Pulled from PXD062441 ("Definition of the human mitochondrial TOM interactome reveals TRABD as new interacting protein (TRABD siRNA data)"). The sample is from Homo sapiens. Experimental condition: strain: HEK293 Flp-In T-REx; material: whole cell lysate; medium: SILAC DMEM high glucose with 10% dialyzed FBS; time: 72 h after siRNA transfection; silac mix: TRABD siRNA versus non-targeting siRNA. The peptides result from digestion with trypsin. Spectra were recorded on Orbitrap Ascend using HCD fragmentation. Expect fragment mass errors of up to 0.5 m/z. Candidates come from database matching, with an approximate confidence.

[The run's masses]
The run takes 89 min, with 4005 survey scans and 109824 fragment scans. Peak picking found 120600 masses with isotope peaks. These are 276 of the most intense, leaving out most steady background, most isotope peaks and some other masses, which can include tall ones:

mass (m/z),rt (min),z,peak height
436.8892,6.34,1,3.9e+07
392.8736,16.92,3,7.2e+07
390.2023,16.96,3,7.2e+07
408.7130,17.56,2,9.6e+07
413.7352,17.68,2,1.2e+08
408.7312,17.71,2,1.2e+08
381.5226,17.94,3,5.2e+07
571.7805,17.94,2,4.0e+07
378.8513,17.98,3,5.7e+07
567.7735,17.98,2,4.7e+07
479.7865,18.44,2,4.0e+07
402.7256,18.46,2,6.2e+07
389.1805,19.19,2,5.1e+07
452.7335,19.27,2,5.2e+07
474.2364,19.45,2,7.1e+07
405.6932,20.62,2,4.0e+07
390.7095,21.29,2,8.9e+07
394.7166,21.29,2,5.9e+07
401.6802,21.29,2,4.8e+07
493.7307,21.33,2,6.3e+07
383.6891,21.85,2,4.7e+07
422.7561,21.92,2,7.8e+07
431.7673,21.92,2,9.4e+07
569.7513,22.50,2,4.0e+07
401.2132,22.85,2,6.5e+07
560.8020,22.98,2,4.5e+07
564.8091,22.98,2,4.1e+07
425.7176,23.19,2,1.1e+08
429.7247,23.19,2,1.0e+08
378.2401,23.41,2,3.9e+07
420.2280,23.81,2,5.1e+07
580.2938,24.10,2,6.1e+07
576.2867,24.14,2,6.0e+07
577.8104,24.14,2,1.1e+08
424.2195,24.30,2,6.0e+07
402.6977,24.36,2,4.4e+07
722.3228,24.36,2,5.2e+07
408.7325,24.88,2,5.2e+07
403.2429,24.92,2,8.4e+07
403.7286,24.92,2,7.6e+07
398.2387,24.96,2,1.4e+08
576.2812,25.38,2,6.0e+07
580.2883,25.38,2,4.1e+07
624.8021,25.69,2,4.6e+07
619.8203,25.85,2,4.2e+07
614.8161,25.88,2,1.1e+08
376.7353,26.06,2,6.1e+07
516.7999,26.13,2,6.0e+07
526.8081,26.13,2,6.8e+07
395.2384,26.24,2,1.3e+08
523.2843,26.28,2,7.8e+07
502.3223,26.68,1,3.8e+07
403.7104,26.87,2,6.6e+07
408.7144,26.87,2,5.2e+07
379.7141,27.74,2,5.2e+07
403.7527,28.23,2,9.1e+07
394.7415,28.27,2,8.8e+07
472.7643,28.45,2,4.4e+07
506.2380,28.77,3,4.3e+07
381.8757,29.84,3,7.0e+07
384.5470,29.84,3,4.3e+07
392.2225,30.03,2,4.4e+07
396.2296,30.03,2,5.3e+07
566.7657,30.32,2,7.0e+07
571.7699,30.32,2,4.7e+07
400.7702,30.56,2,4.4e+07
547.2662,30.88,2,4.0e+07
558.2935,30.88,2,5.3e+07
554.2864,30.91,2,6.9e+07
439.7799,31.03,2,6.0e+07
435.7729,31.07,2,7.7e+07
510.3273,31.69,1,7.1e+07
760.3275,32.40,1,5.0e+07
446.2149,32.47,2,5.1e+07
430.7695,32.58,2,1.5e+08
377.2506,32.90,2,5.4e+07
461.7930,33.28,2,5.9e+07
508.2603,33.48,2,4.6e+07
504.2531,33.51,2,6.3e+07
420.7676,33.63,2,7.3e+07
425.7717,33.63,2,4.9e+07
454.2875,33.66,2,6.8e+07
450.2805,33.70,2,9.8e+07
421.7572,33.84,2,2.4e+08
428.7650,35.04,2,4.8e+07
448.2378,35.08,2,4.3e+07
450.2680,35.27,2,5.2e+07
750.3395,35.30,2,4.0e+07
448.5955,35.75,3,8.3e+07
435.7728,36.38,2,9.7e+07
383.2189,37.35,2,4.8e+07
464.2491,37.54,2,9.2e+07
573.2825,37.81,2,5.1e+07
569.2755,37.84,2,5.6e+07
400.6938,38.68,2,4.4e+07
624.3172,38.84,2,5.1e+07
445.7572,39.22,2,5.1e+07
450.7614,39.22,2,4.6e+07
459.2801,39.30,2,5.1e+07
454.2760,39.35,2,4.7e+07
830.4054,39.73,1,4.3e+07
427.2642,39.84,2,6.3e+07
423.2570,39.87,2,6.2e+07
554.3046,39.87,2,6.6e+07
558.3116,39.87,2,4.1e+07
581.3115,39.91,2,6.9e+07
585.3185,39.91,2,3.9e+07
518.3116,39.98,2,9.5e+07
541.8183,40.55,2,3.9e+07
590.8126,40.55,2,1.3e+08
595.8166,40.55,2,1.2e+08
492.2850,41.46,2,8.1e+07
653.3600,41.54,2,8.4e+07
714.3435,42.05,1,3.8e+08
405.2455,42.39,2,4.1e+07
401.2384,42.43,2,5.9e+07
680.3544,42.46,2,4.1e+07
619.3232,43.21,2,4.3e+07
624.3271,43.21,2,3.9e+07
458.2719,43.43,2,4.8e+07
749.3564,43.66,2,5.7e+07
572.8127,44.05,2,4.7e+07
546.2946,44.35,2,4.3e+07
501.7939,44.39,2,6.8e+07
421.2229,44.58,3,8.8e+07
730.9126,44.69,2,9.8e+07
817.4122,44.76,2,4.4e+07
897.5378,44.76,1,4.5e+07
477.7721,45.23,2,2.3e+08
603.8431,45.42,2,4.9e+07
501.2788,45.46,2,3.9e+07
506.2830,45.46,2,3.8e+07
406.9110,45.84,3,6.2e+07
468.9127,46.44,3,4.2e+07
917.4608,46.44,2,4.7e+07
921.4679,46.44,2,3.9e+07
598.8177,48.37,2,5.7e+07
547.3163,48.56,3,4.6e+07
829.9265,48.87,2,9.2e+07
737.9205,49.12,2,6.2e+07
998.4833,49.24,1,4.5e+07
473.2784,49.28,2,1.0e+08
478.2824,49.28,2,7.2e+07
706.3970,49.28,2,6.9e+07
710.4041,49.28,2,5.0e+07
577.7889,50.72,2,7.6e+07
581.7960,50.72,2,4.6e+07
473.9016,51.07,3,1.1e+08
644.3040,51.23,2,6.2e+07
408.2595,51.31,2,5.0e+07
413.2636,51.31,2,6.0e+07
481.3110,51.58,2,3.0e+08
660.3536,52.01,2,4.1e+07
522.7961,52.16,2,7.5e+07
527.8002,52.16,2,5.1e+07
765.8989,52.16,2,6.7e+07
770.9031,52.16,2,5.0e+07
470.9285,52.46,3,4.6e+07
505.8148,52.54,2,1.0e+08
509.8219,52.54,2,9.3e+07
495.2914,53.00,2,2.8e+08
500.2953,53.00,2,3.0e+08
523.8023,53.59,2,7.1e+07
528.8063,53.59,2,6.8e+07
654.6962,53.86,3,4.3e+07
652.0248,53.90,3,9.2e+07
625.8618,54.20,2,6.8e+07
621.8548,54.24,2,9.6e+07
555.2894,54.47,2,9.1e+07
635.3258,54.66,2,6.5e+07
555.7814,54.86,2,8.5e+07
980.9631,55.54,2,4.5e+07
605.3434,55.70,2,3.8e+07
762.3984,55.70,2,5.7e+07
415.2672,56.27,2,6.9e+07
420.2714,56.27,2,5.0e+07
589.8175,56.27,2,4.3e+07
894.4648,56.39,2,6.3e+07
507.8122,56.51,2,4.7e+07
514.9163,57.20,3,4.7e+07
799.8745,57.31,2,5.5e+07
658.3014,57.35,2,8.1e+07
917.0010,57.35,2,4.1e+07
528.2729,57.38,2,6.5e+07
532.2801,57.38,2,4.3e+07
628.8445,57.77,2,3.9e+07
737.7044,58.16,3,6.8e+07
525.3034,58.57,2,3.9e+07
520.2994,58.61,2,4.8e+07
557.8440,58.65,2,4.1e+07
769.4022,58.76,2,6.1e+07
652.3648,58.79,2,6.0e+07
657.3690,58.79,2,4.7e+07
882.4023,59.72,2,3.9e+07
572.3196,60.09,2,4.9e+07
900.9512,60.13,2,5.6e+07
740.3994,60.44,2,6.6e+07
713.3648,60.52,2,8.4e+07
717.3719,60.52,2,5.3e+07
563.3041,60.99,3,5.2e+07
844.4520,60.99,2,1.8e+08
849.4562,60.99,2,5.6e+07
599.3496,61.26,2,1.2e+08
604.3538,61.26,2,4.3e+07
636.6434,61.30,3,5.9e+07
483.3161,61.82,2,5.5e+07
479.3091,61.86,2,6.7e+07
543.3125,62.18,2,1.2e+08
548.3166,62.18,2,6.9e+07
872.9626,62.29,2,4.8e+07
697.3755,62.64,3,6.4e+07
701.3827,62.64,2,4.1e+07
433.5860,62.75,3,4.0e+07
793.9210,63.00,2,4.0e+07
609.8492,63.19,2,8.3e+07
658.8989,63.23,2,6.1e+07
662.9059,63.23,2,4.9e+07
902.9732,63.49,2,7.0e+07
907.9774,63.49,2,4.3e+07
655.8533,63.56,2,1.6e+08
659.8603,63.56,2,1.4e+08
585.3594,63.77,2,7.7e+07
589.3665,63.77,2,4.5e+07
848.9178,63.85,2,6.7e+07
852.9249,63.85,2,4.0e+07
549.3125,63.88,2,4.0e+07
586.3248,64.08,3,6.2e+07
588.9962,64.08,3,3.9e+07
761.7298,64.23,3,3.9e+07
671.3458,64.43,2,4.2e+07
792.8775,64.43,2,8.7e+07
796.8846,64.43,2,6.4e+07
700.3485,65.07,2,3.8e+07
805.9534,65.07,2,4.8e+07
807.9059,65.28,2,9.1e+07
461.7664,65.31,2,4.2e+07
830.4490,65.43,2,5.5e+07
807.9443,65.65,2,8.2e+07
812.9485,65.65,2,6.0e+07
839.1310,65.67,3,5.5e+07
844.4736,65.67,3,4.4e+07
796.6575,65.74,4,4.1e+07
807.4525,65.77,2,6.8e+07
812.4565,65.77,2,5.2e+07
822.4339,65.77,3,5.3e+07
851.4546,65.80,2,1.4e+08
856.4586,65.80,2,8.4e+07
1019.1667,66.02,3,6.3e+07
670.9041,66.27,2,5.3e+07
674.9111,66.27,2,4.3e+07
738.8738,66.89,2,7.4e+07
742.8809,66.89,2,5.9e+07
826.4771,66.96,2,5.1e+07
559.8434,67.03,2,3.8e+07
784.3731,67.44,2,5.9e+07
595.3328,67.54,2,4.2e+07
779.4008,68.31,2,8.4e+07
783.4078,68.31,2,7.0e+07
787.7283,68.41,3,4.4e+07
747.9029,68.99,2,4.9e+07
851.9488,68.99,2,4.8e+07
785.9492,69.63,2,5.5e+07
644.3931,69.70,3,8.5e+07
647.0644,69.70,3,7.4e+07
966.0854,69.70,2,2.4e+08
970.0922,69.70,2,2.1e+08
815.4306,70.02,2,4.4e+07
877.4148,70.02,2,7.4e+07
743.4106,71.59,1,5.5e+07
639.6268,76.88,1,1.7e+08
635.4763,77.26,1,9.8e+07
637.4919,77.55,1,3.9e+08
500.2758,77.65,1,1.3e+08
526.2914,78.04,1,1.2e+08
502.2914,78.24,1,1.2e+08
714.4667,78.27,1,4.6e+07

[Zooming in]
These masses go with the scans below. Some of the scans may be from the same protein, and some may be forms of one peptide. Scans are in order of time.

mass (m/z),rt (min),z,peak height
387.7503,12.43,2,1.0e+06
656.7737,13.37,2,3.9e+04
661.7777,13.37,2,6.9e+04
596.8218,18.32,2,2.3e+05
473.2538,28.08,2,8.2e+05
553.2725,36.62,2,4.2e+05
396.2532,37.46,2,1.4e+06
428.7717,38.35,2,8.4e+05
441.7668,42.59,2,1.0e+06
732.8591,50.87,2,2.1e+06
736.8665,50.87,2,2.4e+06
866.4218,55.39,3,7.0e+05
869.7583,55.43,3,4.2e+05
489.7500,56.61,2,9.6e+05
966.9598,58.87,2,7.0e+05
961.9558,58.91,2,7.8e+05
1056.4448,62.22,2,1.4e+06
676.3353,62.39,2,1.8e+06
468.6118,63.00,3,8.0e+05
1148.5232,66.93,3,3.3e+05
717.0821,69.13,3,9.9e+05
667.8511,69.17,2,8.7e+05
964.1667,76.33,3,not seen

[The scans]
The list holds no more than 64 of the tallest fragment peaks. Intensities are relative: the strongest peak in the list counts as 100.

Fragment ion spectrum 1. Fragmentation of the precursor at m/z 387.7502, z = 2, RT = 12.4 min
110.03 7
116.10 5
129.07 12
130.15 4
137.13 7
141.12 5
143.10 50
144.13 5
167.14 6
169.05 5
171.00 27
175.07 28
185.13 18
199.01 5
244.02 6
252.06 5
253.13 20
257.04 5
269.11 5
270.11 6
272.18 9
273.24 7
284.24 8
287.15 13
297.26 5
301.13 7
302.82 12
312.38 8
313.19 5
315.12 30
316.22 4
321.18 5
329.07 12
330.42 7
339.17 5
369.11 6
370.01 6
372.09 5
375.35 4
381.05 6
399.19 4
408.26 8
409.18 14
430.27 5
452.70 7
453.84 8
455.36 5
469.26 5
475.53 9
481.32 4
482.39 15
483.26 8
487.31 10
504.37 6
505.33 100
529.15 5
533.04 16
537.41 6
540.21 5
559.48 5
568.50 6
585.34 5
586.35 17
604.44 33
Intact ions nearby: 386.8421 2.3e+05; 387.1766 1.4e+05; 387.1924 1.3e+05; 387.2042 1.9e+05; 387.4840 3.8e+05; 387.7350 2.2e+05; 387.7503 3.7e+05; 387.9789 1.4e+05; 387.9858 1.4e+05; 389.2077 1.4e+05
Candidates, best first:
* AVVPSK(+8.01)R(+10.01), confident, 99%
Source protein: Heterogeneous nuclear ribonucleoproteins C1/C2 (HNRNPC, P07910) (or a close relative)
Fragment ions:
505.33	y4
143.10	a2
604.44	y5
171.00	b2
253.13	y4^2 or b3-NH3
185.13	y1
586.35	y5-H2O
302.82	y5^2
487.31	y4-H2O
408.26	y3
270.11	b3
167.14	y1-H2O
321.18	y2

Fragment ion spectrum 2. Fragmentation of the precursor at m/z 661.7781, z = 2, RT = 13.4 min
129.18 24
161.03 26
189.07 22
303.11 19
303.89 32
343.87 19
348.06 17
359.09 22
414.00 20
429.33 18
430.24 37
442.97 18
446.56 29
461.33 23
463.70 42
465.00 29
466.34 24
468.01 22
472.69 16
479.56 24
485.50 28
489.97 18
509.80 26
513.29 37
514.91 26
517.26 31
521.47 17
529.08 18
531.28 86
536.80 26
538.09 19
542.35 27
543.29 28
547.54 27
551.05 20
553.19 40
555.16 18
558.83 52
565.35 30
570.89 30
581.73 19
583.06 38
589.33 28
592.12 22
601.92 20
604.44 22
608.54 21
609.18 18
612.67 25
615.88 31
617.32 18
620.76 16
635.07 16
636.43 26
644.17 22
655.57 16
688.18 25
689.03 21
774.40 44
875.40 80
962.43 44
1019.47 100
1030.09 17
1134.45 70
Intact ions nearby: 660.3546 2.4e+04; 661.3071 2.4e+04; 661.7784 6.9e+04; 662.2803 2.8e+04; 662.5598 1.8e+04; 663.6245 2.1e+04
Candidates, best first:
* GMDGSTNETASSR(+10.01), confident, 99%
Source protein: RRP15-like protein (RRP15, Q9Y3B9)
Fragment ions:
1019.47	y10
531.28	y5
875.40	y8
1134.45	y11
774.40	y7
962.43	y9
430.24	y4
513.29	y5-H2O
161.03	a2
189.07	b2
359.09	y3

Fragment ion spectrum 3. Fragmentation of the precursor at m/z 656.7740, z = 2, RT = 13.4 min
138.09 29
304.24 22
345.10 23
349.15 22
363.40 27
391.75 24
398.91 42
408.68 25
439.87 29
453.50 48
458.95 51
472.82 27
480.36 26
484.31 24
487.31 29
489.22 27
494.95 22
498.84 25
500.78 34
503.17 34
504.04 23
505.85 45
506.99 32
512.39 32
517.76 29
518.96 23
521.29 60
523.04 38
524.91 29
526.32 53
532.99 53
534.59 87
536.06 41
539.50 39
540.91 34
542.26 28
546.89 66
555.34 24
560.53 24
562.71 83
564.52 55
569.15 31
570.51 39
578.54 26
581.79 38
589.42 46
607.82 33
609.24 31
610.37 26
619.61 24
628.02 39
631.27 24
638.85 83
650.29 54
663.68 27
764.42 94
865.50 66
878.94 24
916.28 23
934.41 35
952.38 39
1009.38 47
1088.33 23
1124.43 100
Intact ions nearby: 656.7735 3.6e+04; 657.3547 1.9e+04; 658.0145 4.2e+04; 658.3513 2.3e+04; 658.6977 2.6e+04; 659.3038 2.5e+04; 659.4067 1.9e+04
Compared with scan 2, this peptide measures about 10.01 Da lighter. Moved by the same mass: that scan's y3 to 349.15, y5 to 521.29, y7 to 764.42, y8 to 865.50, y9 to 952.38.
Candidates, best first:
* GMDGSTNETASSR, confident, 99%
Source protein: RRP15-like protein (RRP15, Q9Y3B9)
Fragment ions:
1124.43	y11
764.42	y7
562.71	y11^2
865.50	y8
521.29	y5
650.29	y6
1009.38	y10
952.38	y9
349.15	y3

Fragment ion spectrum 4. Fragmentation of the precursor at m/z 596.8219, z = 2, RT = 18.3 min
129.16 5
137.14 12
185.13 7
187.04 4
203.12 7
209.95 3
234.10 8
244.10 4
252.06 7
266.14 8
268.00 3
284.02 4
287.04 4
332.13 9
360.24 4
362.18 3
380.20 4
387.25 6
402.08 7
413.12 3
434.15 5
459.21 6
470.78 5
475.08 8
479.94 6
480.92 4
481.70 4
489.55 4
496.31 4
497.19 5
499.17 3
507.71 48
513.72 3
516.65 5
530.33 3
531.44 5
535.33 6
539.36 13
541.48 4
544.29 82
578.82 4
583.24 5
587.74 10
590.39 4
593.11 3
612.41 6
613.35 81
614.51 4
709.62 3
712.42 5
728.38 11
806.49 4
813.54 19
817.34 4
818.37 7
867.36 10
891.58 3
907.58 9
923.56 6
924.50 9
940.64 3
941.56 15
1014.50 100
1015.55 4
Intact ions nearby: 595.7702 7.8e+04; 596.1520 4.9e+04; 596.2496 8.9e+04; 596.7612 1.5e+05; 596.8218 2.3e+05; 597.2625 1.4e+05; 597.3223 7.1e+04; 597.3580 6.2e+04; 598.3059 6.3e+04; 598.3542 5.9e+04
Candidates, best first:
* DK(+8.01)QTESLVEK(+8.01), confident, 99%
Source protein: Condensin complex subunit 1 (NCAPD2, Q15021)
Fragment ions:
813.54	y7
941.56	y8
539.36	y9^2
137.14	y1-H2O
587.74	parent-H2O^2
924.50	y8-NH3
266.14	y2-H2O
234.10	b2-H2O
252.06	b2
923.56	y8-H2O
712.42	y6
380.20	b3
496.31	y4
362.18	b3-H2O
891.58	b8-H2O

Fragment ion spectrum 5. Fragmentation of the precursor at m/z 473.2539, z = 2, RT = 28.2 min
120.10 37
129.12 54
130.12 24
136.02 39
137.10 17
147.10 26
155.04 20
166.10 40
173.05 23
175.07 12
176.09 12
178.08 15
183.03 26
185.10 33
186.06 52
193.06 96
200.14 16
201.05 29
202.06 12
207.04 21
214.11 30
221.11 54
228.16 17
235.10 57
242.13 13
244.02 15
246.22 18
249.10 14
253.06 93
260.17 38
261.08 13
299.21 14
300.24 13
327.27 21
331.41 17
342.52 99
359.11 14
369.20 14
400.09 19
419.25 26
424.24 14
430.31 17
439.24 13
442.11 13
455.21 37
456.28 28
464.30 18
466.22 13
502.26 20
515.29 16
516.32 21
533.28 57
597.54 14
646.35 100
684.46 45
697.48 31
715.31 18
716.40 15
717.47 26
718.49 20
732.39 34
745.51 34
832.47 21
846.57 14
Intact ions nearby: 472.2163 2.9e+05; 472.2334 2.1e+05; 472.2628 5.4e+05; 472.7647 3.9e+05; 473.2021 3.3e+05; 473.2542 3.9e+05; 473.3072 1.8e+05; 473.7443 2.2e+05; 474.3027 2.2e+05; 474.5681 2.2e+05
Candidates, best first:
* EAVLNAYR(+10.01), confident, 99%
Source protein: Condensin complex subunit 1 (NCAPD2, Q15021)
Fragment ions:
646.35	y5
533.28	y4
136.02	imm. Y
745.51	y6
185.10	y1
201.05	b2
183.03	b2-H2O
419.25	y3
173.05	a2
464.30	parent-H2O^2

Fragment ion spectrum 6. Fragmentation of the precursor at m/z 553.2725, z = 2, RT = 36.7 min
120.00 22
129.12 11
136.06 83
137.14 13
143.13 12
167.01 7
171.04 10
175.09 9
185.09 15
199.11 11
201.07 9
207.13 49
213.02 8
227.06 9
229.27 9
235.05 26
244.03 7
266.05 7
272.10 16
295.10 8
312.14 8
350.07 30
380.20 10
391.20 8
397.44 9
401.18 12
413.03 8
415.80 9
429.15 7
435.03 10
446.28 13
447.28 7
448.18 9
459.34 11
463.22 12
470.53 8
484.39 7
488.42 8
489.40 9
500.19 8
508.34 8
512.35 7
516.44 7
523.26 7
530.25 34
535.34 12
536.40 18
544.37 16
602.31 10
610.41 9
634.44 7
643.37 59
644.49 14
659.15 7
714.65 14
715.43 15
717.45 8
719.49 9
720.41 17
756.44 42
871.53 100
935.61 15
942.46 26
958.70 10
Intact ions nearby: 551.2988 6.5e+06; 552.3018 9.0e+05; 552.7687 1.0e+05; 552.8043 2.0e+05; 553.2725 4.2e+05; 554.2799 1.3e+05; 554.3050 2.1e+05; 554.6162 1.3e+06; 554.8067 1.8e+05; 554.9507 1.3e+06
Candidates, best first:
* YADLLEESR(+10.01), confident, 99%
Source protein: Gamma-taxilin (TXLNG, Q9NUQ3)
Fragment ions:
871.53	y7
643.37	y5
207.13	a2
756.44	y6
530.25	y4
350.07	b3
942.46	y8
235.05	b2
272.10	y2
544.37	parent-H2O^2
185.09	y1
644.49	y5 iso1
401.18	y3
463.22	b4
167.01	y1-H2O
512.35	y4-H2O

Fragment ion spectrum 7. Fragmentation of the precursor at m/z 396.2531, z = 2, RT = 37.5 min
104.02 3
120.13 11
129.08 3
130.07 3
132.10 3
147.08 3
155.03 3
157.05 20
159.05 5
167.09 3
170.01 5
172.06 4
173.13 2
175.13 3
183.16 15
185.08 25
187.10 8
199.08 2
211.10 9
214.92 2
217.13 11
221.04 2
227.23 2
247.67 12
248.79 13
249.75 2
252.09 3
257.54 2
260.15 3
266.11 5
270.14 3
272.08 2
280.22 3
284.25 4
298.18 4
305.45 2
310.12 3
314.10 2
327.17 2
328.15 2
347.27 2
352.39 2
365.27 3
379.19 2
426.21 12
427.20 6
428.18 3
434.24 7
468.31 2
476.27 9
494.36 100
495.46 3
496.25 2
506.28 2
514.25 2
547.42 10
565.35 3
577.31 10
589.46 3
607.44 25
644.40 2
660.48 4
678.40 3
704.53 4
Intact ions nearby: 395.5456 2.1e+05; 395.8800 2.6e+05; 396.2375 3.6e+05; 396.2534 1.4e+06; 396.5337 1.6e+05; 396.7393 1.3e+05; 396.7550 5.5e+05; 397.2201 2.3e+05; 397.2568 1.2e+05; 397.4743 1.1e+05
Candidates, best first:
* SPLPIVR(+10.01), probable, 95%
Source protein: Condensin complex subunit 1 (NCAPD2, Q15021)
Fragment ions:
494.36	y4
185.08	b2 or y1
607.44	y5 or b6
157.05	a2
247.67	y4^2
284.25	y2
704.53	y6
298.18	b3
270.14	a3
495.46	y4 iso1
280.22	b3-H2O

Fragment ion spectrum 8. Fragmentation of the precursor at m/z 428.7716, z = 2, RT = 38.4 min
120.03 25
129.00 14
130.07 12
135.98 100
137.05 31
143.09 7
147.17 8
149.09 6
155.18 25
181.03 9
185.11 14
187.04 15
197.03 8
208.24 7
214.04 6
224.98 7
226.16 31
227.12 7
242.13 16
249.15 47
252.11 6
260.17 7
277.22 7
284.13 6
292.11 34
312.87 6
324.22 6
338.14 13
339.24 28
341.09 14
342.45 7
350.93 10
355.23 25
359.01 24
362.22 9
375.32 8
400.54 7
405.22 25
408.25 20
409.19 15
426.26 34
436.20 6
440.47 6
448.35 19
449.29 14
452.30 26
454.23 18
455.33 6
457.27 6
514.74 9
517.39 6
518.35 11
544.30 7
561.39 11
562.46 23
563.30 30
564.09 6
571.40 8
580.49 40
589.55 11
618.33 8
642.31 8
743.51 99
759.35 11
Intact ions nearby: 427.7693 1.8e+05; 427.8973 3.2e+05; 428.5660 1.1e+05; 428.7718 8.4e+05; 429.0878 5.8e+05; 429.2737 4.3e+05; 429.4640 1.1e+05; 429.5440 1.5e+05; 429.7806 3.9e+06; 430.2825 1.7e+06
Candidates, best first:
* IYQLLAK(+8.01), confident, 99%
Source protein: Condensin complex subunit 1 (NCAPD2, Q15021)
Fragment ions:
135.98	imm. Y
743.51	y6
249.15	a2
580.49	y5
226.16	y2
339.24	y3
452.30	y4
405.22	b3
155.18	y1
518.35	b4
208.24	y2-H2O
277.22	b2

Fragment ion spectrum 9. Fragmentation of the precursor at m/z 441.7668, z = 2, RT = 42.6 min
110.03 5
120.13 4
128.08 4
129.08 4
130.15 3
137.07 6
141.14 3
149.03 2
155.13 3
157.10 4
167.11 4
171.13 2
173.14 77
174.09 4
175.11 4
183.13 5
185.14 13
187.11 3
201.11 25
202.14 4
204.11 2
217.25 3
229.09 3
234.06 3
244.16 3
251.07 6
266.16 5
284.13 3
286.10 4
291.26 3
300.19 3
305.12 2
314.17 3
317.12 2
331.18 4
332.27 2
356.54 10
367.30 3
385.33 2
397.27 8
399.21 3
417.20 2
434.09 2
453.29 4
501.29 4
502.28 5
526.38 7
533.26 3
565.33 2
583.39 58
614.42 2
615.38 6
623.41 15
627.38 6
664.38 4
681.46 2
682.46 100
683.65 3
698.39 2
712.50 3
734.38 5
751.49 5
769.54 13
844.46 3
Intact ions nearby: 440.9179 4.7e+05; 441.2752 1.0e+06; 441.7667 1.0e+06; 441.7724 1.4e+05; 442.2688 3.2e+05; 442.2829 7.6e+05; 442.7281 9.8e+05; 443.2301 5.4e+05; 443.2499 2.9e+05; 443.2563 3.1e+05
Candidates, best first:
* SIVGEIVR(+10.01), confident, 98%
Source protein: Condensin complex subunit 1 (NCAPD2, Q15021)
Fragment ions:
682.46	y6
173.14	a2
583.39	y5
201.11	b2
185.14	y1
397.27	y3
526.38	y4
266.16	y2-H2O
183.13	b2-H2O
167.11	y1-H2O
284.13	y2
300.19	b3
683.65	y6 iso1
565.33	y5-H2O
698.39	b7

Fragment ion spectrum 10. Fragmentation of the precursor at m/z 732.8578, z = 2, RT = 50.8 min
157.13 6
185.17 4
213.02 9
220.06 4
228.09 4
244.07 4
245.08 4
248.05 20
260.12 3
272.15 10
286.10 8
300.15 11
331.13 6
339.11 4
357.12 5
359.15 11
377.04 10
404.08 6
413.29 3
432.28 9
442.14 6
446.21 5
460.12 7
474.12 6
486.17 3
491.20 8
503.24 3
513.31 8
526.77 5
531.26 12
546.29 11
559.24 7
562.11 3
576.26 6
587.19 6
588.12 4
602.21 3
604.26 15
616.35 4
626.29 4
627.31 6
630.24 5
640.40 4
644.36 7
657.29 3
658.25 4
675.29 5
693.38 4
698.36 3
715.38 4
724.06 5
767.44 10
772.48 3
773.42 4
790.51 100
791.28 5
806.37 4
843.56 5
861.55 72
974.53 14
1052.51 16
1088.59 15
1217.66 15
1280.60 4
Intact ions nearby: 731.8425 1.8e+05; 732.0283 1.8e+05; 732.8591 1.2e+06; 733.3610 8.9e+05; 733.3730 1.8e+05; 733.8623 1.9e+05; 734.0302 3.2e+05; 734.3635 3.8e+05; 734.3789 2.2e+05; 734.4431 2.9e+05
Candidates, best first:
* SC(+57.02)ENLAPFNTALK, confident, 99%
Source protein: Aminoacyl tRNA synthase complex-interacting multifunctional protein 2 (AIMP2, Q13155)
Fragment ions:
790.51	y7
861.55	y8
248.05	b2
1217.66	y11
1088.59	y10
604.26	b5
974.53	y9
359.15	b3-H2O
546.29	y5
377.04	b3
432.28	y4
491.20	b4
474.12	b4-NH3
587.19	b5-NH3
331.13	y3
576.26	a5
843.56	y8-H2O
675.29	b6
658.25	b6-NH3
693.38	y6
773.42	y7-NH3
220.06	a2
260.12	y2
657.29	b6-H2O
772.48	y7-H2O

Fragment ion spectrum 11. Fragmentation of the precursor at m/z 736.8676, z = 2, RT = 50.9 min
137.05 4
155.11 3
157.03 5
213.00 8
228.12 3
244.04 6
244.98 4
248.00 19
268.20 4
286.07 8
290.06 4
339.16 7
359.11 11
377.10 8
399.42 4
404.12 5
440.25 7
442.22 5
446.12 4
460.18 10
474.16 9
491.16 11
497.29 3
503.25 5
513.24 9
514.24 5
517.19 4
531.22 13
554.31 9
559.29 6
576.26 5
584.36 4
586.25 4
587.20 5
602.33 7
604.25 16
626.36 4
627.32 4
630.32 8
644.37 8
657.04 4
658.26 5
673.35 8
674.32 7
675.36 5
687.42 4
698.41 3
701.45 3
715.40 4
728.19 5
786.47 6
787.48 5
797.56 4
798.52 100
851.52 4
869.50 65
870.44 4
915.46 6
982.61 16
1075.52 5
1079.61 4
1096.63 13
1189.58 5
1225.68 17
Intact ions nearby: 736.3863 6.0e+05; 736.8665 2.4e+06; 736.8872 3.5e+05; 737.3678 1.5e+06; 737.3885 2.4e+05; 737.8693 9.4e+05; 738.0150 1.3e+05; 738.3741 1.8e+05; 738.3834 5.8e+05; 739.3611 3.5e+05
Relative to scan 10, this peptide measures about 8.02 Da heavier. The peaks in common include scan 10's b2, b3, b4 and b5. Moved by the same mass: that scan's y2 to 268.20, y3 to 339.16, y4 to 440.25, y5 to 554.31, y6 to 701.45.
Candidates, best first:
* SC(+57.02)ENLAPFNTALK(+8.01), confident, 99%
Source protein: Aminoacyl tRNA synthase complex-interacting multifunctional protein 2 (AIMP2, Q13155)
Fragment ions:
798.52	y7
869.50	y8
248.00	b2
1225.68	y11
982.61	y9
604.25	b5
1096.63	y10
491.16	b4
359.11	b3-H2O
554.31	y5
474.16	b4-NH3
377.10	b3
339.16	y3
440.25	y4
587.20	b5-NH3
576.26	a5
658.26	b6-NH3
586.25	b5-H2O
870.44	y8 iso1
137.05	y1-H2O
851.52	y8-H2O
268.20	y2
1079.61	y10-NH3
701.45	y6
155.11	y1

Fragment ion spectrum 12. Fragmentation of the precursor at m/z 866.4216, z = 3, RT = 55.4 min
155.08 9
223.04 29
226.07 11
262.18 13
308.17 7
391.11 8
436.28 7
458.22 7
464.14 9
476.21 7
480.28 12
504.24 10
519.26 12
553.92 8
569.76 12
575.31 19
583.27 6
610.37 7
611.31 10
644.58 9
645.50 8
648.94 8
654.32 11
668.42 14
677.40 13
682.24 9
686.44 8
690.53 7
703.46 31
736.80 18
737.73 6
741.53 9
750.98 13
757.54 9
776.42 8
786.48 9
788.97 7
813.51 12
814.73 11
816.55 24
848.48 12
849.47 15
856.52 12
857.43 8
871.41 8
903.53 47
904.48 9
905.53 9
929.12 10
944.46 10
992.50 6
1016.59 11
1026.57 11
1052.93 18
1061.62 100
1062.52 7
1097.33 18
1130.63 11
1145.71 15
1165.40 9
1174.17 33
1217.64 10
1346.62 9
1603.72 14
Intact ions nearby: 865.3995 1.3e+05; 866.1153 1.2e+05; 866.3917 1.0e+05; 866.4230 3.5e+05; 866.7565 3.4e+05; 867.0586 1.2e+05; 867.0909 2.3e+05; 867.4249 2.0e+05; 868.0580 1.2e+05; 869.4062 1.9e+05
Candidates, best first:
* SYGPAPGAGHVQEESNLSLQALESR, confident, 99%
Source protein: Aminoacyl tRNA synthase complex-interacting multifunctional protein 2 (AIMP2, Q13155)
Fragment ions:
1061.62	y20^2
903.53	y8
1174.17	y23^2
703.46	y6
223.04	a2
816.55	y7
575.31	y5
1097.33	y21^2
1145.71	y22^2
1603.72	y14
262.18	y2
1130.63	y10
1016.59	y9
1217.64	y11
504.24	y4
904.48	y8 iso1
1346.62	y12
686.44	y6-NH3
391.11	y3
308.17	b3
458.22	b5-H2O
476.21	b5

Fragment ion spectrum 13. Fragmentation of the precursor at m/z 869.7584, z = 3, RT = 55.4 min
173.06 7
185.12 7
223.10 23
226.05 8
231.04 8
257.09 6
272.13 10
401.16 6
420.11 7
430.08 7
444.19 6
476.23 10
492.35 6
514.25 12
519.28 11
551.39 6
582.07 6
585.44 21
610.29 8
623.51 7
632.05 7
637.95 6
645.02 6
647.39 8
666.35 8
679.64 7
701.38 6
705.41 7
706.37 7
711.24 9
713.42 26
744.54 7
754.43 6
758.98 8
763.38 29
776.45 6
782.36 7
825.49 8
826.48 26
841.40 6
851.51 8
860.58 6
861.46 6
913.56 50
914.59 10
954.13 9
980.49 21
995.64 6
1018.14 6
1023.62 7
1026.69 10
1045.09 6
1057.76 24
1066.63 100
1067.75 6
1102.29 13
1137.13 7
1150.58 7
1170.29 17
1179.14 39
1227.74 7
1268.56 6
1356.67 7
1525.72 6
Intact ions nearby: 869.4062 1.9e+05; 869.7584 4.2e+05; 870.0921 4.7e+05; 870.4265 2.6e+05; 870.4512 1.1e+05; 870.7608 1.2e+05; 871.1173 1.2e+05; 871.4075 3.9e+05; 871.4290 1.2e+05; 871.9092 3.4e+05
Compared with scan 12, the neutral mass is about 10.01 Da heavier. Recurring here: scan 12's b5. Moved by the same mass: that scan's y2 to 272.13, y3 to 401.16, y4 to 514.25, y5 to 585.44, y6 to 713.42.
Candidates, best first:
* SYGPAPGAGHVQEESNLSLQALESR(+10.01), confident, 99%
Source protein: Aminoacyl tRNA synthase complex-interacting multifunctional protein 2 (AIMP2, Q13155)
Fragment ions:
1066.63	y20^2
913.56	y8
1179.14	y23^2
826.48	y7
713.42	y6
1057.76	y20-H2O^2
223.10	a2
585.44	y5
980.49	y18-H2O^2
1170.29	y23-H2O^2
1102.29	y21^2
514.25	y4
914.59	y8 iso1
1026.69	y9
476.23	b5
272.13	y2
954.13	y17^2
1227.74	y11
185.12	y1
1150.58	y22^2
782.36	b16-H2O^2
1356.67	y12
401.16	y3
1018.14	y19^2
701.38	b8

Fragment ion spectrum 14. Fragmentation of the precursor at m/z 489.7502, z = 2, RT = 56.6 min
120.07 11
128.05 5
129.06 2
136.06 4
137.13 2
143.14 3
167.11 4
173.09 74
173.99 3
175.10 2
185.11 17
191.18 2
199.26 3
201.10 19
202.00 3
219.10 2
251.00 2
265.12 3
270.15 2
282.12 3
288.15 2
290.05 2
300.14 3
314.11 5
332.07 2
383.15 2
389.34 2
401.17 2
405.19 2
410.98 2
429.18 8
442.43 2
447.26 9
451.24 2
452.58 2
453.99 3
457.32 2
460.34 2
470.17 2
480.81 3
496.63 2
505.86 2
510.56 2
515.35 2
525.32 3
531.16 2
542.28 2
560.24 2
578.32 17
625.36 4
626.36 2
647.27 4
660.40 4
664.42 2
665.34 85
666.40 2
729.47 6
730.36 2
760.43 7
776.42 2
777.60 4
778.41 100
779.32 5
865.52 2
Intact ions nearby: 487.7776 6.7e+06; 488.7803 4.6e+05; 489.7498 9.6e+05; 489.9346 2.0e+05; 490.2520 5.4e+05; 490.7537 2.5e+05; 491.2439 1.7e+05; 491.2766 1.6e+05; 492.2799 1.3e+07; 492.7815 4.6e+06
Candidates, best first:
* SIISMFDR(+10.01), confident, 99%
Source protein: Programmed cell death protein 6 (PDCD6, O75340)
Fragment ions:
778.41	y6
665.34	y5
173.09	a2
201.10	b2
578.32	y4
185.11	y1
120.07	imm. F
447.26	y3
429.18	y3-H2O
760.43	y6-H2O
779.32	y6 iso1
314.11	b3
647.27	y5-H2O
167.11	y1-H2O
480.81	parent-H2O^2
282.12	y2-H2O
300.14	y2
666.40	y5 iso1

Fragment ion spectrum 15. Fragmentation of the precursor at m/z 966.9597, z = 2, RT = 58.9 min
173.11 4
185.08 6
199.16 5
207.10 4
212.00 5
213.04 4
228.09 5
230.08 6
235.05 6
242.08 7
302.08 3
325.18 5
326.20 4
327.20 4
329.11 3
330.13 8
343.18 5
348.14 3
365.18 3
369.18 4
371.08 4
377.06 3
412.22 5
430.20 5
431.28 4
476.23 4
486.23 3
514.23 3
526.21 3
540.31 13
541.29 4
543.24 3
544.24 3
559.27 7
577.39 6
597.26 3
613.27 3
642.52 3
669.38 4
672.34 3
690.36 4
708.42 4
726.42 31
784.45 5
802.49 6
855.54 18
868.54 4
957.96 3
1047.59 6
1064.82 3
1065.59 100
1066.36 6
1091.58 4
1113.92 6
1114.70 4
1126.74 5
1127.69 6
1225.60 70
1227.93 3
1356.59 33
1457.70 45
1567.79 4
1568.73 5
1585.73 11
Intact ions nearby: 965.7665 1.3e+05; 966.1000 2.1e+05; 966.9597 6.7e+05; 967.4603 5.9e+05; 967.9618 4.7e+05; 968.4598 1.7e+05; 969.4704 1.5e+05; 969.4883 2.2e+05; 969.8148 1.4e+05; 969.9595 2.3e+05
Candidates, best first:
* FSIQTMC(+57.02)PIEGEGNIAR(+10.01), confident, 99%
Source protein: Aminoacyl tRNA synthase complex-interacting multifunctional protein 2 (AIMP2, Q13155)
Fragment ions:
1065.59	y10
1225.60	y11
1457.70	y13
1356.59	y12
726.42	y7
855.54	y8
540.31	y5
1585.73	y14
330.13	b3-H2O
559.27	b5-H2O
235.05	b2
577.39	b5
185.08	y1
1047.59	y10-H2O
1568.73	y14-NH3
541.29	y5 iso1
476.23	b4
690.36	b6-H2O
669.38	y6
369.18	y3
1567.79	y14-H2O
207.10	a2
348.14	b3
957.96	parent-H2O^2
613.27	y11^2

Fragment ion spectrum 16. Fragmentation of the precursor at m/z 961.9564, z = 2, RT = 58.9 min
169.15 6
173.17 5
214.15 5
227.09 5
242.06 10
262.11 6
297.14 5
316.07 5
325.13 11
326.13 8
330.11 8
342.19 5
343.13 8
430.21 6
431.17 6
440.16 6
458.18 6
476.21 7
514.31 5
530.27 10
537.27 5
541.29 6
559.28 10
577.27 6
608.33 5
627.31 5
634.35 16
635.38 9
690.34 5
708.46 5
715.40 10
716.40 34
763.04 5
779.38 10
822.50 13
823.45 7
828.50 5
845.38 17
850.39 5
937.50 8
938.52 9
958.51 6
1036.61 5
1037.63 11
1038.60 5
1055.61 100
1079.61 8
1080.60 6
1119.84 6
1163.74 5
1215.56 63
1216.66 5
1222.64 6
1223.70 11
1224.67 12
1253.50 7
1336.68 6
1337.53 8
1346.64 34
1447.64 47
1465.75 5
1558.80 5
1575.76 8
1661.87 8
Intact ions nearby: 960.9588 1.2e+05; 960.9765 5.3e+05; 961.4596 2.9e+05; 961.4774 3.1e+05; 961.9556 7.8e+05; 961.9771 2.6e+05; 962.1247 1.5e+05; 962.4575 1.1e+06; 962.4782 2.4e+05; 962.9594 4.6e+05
Against scan 15, this peptide measures about 10.01 Da lighter. Recurring here: that scan's b4 and b5. Shifted by that mass: scan 15's y5 to 530.27, y7 to 716.40, y8 to 845.38, y10 to 1055.61, y11 to 1215.56.
Candidates, best first:
* FSIQTMC(+57.02)PIEGEGNIAR, confident, 99%
Source protein: Aminoacyl tRNA synthase complex-interacting multifunctional protein 2 (AIMP2, Q13155)
Fragment ions:
1055.61	y10
1215.56	y11
1447.64	y13
1346.64	y12
716.40	y7
845.38	y8
1037.63	y10-H2O
530.27	y5
715.40	y13-H2O^2
559.28	b5-H2O
779.38	y14-H2O^2
937.50	a8
1575.76	y14
330.11	b3-H2O
476.21	b4
958.51	y9
577.27	b5
458.18	b4-H2O
1216.66	y11 iso1
1558.80	y14-NH3
608.33	y11^2
708.46	b6
342.19	y3-NH3
850.39	b7-H2O
828.50	y8-NH3
690.34	b6-H2O

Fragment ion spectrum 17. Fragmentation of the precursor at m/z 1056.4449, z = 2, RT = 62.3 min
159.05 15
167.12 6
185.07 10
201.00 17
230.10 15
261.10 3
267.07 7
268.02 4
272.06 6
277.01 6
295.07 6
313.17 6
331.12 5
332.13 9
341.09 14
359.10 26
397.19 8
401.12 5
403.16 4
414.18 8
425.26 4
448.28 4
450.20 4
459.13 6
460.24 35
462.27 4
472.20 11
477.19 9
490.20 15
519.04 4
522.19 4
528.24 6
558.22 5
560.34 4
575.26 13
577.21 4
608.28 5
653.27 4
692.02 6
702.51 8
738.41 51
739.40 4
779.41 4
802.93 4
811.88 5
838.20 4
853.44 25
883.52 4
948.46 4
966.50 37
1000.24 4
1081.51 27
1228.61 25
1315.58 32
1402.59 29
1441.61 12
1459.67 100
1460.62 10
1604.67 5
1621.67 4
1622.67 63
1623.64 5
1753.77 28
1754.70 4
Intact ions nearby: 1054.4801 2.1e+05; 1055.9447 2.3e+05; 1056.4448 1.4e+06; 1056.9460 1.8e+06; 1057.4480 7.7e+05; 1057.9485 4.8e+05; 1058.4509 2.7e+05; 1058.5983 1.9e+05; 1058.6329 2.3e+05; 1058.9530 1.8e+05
Candidates, best first:
* SAAEMYGSSFDLDYDFQR(+10.01), confident, 99%
Source protein: a variant or close relative of Heterogeneous nuclear ribonucleoproteins C1/C2 (HNRNPC, P07910)
Fragment ions:
1459.67	y12
1622.67	y13
738.41	y5
966.50	y7
460.24	y3
1315.58	y10
1402.59	y11
1753.77	y14
1081.51	y8
359.10	b4
853.44	y6
1228.61	y9
490.20	b5
159.05	b2
230.10	b3
341.09	b4-H2O
575.26	y4
1441.61	y12-H2O
472.20	b5-H2O
185.07	y1
1460.62	y12 iso1
313.17	y2
167.12	y1-H2O
1604.67	y13-H2O
331.12	a4
1623.64	y13 iso1
811.88	y13^2
558.22	y4-NH3
948.46	y7-H2O
802.93	y13-H2O^2
1754.70	y14 iso1
739.40	y5 iso1
653.27	b6
462.27	a5
779.41	b8-H2O

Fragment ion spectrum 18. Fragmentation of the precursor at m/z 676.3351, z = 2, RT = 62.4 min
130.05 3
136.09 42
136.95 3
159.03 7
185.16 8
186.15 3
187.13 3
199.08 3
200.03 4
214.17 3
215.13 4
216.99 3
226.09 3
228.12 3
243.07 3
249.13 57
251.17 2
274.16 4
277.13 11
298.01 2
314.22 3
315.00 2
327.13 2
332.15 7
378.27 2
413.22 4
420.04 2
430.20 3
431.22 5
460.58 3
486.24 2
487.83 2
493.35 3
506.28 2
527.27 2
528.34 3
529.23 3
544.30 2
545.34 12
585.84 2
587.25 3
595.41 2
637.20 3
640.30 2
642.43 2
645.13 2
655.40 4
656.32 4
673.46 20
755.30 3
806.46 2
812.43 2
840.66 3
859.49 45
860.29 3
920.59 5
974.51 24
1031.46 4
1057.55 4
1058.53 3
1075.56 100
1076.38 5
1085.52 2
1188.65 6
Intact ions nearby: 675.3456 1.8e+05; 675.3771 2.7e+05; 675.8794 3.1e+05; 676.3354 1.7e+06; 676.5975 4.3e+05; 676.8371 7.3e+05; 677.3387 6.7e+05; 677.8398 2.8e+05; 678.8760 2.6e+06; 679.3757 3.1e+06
Candidates, best first:
* YITDWQNVFR(+10.01), confident, 99%
Source protein: Programmed cell death protein 6 (PDCD6, O75340)
Fragment ions:
1075.56	y8
249.13	a2
859.49	y6
974.51	y7
673.46	y5
545.34	y4
277.13	b2
185.16	y1
159.03	imm. W
332.15	y2
1188.65	y9
431.22	y3
1076.38	y8 iso1
1057.55	y8-H2O
413.22	y3-H2O
655.40	y5-H2O
528.34	y4-NH3
314.22	y2-H2O
493.35	b4
527.27	y4-H2O
487.83	y7^2
378.27	b3

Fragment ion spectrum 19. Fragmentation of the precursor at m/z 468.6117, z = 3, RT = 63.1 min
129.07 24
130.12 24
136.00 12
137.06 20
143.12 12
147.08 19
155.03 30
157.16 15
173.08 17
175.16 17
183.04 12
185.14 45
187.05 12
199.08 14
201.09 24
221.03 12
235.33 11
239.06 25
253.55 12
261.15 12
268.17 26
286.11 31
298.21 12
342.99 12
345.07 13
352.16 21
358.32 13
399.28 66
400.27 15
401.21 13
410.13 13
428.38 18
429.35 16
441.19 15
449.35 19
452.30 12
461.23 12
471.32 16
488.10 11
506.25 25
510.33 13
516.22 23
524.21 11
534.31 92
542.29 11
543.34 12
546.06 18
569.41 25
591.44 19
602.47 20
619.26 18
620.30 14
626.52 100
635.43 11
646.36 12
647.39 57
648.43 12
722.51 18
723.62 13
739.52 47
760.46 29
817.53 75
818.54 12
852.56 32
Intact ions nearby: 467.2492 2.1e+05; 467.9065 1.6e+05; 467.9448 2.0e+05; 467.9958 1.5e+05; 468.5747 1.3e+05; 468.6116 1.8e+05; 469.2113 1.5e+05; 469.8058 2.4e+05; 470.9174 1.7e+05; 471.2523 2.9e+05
Candidates, best first:
* EAITHLLGVALTR(+10.01), confident, 99%
Source protein: Condensin complex subunit 1 (NCAPD2, Q15021)
Fragment ions:
626.52	y6
534.31	b5-H2O
399.28	y3
647.39	b6-H2O
739.52	y7
185.14	y1
852.56	y8
286.11	y2
760.46	b7-H2O
268.17	y2-H2O
569.41	y5
201.09	b2
602.47	y11^2
546.06	y10^2
173.08	a2
400.27	y3 iso1
452.30	y4-H2O
183.04	b2-H2O
648.43	b6-H2O iso1

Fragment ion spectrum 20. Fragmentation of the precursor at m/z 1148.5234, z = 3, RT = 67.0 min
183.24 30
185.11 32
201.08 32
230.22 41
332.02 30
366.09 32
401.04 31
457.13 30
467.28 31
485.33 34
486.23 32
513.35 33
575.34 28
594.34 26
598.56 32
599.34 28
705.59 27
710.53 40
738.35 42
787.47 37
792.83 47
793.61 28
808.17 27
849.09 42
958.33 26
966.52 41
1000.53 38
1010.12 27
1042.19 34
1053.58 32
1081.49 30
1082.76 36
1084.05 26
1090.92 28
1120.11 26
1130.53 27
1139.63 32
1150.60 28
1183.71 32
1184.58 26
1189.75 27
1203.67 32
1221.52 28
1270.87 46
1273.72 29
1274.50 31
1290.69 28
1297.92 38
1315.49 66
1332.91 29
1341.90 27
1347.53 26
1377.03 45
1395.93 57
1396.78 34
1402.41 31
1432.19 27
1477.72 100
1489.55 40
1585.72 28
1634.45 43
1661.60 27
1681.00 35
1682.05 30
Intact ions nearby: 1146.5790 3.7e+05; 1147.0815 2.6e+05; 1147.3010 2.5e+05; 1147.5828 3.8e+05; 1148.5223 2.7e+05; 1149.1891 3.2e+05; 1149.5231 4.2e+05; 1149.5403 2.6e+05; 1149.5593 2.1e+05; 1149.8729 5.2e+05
Candidates, best first:
* SAAEMYGSVTEHPSPSPLLSSSFDLDYDFQR(+10.01), confident, 99%
Source protein: Heterogeneous nuclear ribonucleoproteins C1/C2 (HNRNPC, P07910)
Fragment ions:
1477.72	y26^2
1315.49	y10
738.35	y5
966.52	y7
230.22	b3
1489.55	y12
185.11	y1
1274.50	y22^2
1402.41	y11
1081.49	y8
1150.60	y20-H2O^2
575.34	y4
1090.92	y19^2
1585.72	y13-NH3

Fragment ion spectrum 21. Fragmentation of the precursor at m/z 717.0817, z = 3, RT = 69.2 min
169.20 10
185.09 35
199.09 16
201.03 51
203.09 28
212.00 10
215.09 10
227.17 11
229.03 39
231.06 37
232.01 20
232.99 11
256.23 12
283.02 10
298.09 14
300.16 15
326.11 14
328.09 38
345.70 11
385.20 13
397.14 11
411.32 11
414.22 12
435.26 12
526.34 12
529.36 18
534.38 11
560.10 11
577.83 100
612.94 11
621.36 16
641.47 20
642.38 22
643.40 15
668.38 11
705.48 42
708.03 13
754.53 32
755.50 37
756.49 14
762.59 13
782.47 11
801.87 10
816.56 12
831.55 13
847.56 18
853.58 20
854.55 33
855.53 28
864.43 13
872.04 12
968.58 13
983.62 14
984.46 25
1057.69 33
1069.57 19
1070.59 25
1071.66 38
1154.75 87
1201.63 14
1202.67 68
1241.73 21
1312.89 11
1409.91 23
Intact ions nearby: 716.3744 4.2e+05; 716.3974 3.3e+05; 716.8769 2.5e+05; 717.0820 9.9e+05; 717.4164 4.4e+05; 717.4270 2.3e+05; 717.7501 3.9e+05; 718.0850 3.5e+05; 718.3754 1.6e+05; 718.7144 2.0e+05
Candidates, best first:
* DIVINANPASPPLSLLVLHR(+10.01), confident, 99%
Source protein: Aminoacyl tRNA synthase complex-interacting multifunctional protein 2 (AIMP2, Q13155)
Fragment ions:
577.83	y10^2
1154.75	y10
201.03	a2
705.48	y13^2
229.03	b2
328.09	b3
185.09	y1
1057.69	y9
1409.91	y13
1241.73	y11
847.56	y7
529.36	y9^2
621.36	y11^2
300.16	a3
762.59	y14^2
435.26	y3
534.38	y4
1312.89	y12

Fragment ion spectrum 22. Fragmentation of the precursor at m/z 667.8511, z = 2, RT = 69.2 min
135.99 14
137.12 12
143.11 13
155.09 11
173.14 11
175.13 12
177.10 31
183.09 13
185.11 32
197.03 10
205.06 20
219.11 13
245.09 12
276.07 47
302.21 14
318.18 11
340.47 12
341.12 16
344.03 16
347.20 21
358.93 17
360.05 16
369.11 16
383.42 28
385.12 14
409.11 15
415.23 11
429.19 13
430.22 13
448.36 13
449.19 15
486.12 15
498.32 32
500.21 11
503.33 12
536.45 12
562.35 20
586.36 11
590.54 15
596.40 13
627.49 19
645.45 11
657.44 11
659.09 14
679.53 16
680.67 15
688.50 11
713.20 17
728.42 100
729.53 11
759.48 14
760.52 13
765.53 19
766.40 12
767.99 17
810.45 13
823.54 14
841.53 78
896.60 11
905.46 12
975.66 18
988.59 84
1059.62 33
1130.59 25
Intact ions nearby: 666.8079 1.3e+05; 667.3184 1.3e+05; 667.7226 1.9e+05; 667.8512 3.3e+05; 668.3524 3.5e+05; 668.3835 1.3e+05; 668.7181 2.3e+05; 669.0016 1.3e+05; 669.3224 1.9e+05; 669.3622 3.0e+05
Candidates, best first:
* GFAAFLTELAER(+10.01), confident, 99%
Source protein: Condensin complex subunit 1 (NCAPD2, Q15021)
Fragment ions:
728.42	y6
988.59	y8
841.53	y7
276.07	b3
1059.62	y9
498.32	y4
185.11	y1
177.10	a2
1130.59	y10
347.20	b4
205.06	b2
627.49	y5
659.09	parent-H2O^2
385.12	y3
729.53	y6 iso1

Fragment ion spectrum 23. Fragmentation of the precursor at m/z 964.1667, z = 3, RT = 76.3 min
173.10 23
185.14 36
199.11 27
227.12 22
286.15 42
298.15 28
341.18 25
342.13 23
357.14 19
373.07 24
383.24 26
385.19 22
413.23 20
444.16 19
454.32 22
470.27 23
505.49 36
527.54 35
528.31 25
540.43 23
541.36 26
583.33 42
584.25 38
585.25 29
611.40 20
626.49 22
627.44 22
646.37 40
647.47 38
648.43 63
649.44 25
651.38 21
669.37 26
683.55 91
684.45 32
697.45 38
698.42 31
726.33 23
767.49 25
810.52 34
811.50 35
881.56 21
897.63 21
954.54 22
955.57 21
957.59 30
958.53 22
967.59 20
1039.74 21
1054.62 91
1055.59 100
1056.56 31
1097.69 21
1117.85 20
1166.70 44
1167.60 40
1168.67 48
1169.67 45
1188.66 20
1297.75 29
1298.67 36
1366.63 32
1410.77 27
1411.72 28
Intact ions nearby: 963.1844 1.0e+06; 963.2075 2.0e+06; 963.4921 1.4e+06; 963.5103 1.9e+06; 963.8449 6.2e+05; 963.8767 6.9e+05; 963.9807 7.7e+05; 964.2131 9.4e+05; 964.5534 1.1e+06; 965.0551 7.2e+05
Candidates, best first:
* GSPGAQGPPGAPGPLGIAGITGARGLAGPPGMPG, possible, 40%
Source protein: Collagen alpha-1(III) chain (COL3A1, P02461), if the peptide is right
Fragment ions:
683.55	y8
1168.67	y27^2 or b28^2
286.15	y3-H2O
697.45	b17-H2O^2
505.49	y11^2
1298.67	b16
684.45	y8 iso1
1411.72	b17
470.27	a6
173.10	y2

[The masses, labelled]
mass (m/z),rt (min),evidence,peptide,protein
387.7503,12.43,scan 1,AVVPSK(+8.01)R(+10.01),HNRNPC (or a close relative)
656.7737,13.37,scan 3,GMDGSTNETASSR,RRP15
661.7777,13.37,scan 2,GMDGSTNETASSR(+10.01),RRP15
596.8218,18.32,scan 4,DK(+8.01)QTESLVEK(+8.01),NCAPD2
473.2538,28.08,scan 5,EAVLNAYR(+10.01),NCAPD2
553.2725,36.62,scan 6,YADLLEESR(+10.01),TXLNG
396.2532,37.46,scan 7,SPLPIVR(+10.01),NCAPD2
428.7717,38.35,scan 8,IYQLLAK(+8.01),NCAPD2
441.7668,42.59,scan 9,SIVGEIVR(+10.01),NCAPD2
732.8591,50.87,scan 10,SC(+57.02)ENLAPFNTALK,AIMP2
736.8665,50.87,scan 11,SC(+57.02)ENLAPFNTALK(+8.01),AIMP2
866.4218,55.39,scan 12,SYGPAPGAGHVQEESNLSLQALESR,AIMP2
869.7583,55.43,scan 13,SYGPAPGAGHVQEESNLSLQALESR(+10.01),AIMP2
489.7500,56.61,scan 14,SIISMFDR(+10.01),PDCD6
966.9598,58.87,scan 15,FSIQTMC(+57.02)PIEGEGNIAR(+10.01),AIMP2
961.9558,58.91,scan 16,FSIQTMC(+57.02)PIEGEGNIAR,AIMP2
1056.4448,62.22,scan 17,SAAEMYGSSFDLDYDFQR(+10.01),a variant or close relative of HNRNPC
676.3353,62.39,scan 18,YITDWQNVFR(+10.01),PDCD6
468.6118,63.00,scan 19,EAITHLLGVALTR(+10.01),NCAPD2
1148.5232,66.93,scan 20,SAAEMYGSVTEHPSPSPLLSSSFDLDYDFQR(+10.01),HNRNPC
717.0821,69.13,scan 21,DIVINANPASPPLSLLVLHR(+10.01),AIMP2
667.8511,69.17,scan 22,GFAAFLTELAER(+10.01),NCAPD2
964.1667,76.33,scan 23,GSPGAQGPPGAPGPLGIAGITGARGLAGPPGMPG (only a guess),"COL3A1, if the peptide is right"

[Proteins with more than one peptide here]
- Scans 1, 17 and 20: 3 peptides of Heterogeneous nuclear ribonucleoproteins C1/C2 (HNRNPC, P07910) or of its close relatives.
- Scans 4, 5, 7, 8, 9, 19 and 22: 7 peptides of Condensin complex subunit 1 (NCAPD2, Q15021). These scans cover residues 221-233, 273-280, 299-310, 520-526, 691-698, 1066-1072 and 1200-1209 of its 1401 residues.
- Scans 10, 11, 12, 13, 15, 16 and 21: 4 peptides of Aminoacyl tRNA synthase complex-interacting multifunctional protein 2 (AIMP2, Q13155). These scans cover residues 34-58, 121-140, 199-215 and 305-317 of its 320 residues.
- Scans 14 and 18: 2 peptides of Programmed cell death protein 6 (PDCD6, O75340). These scans cover residues 67-74 and 91-100 of its 191 residues.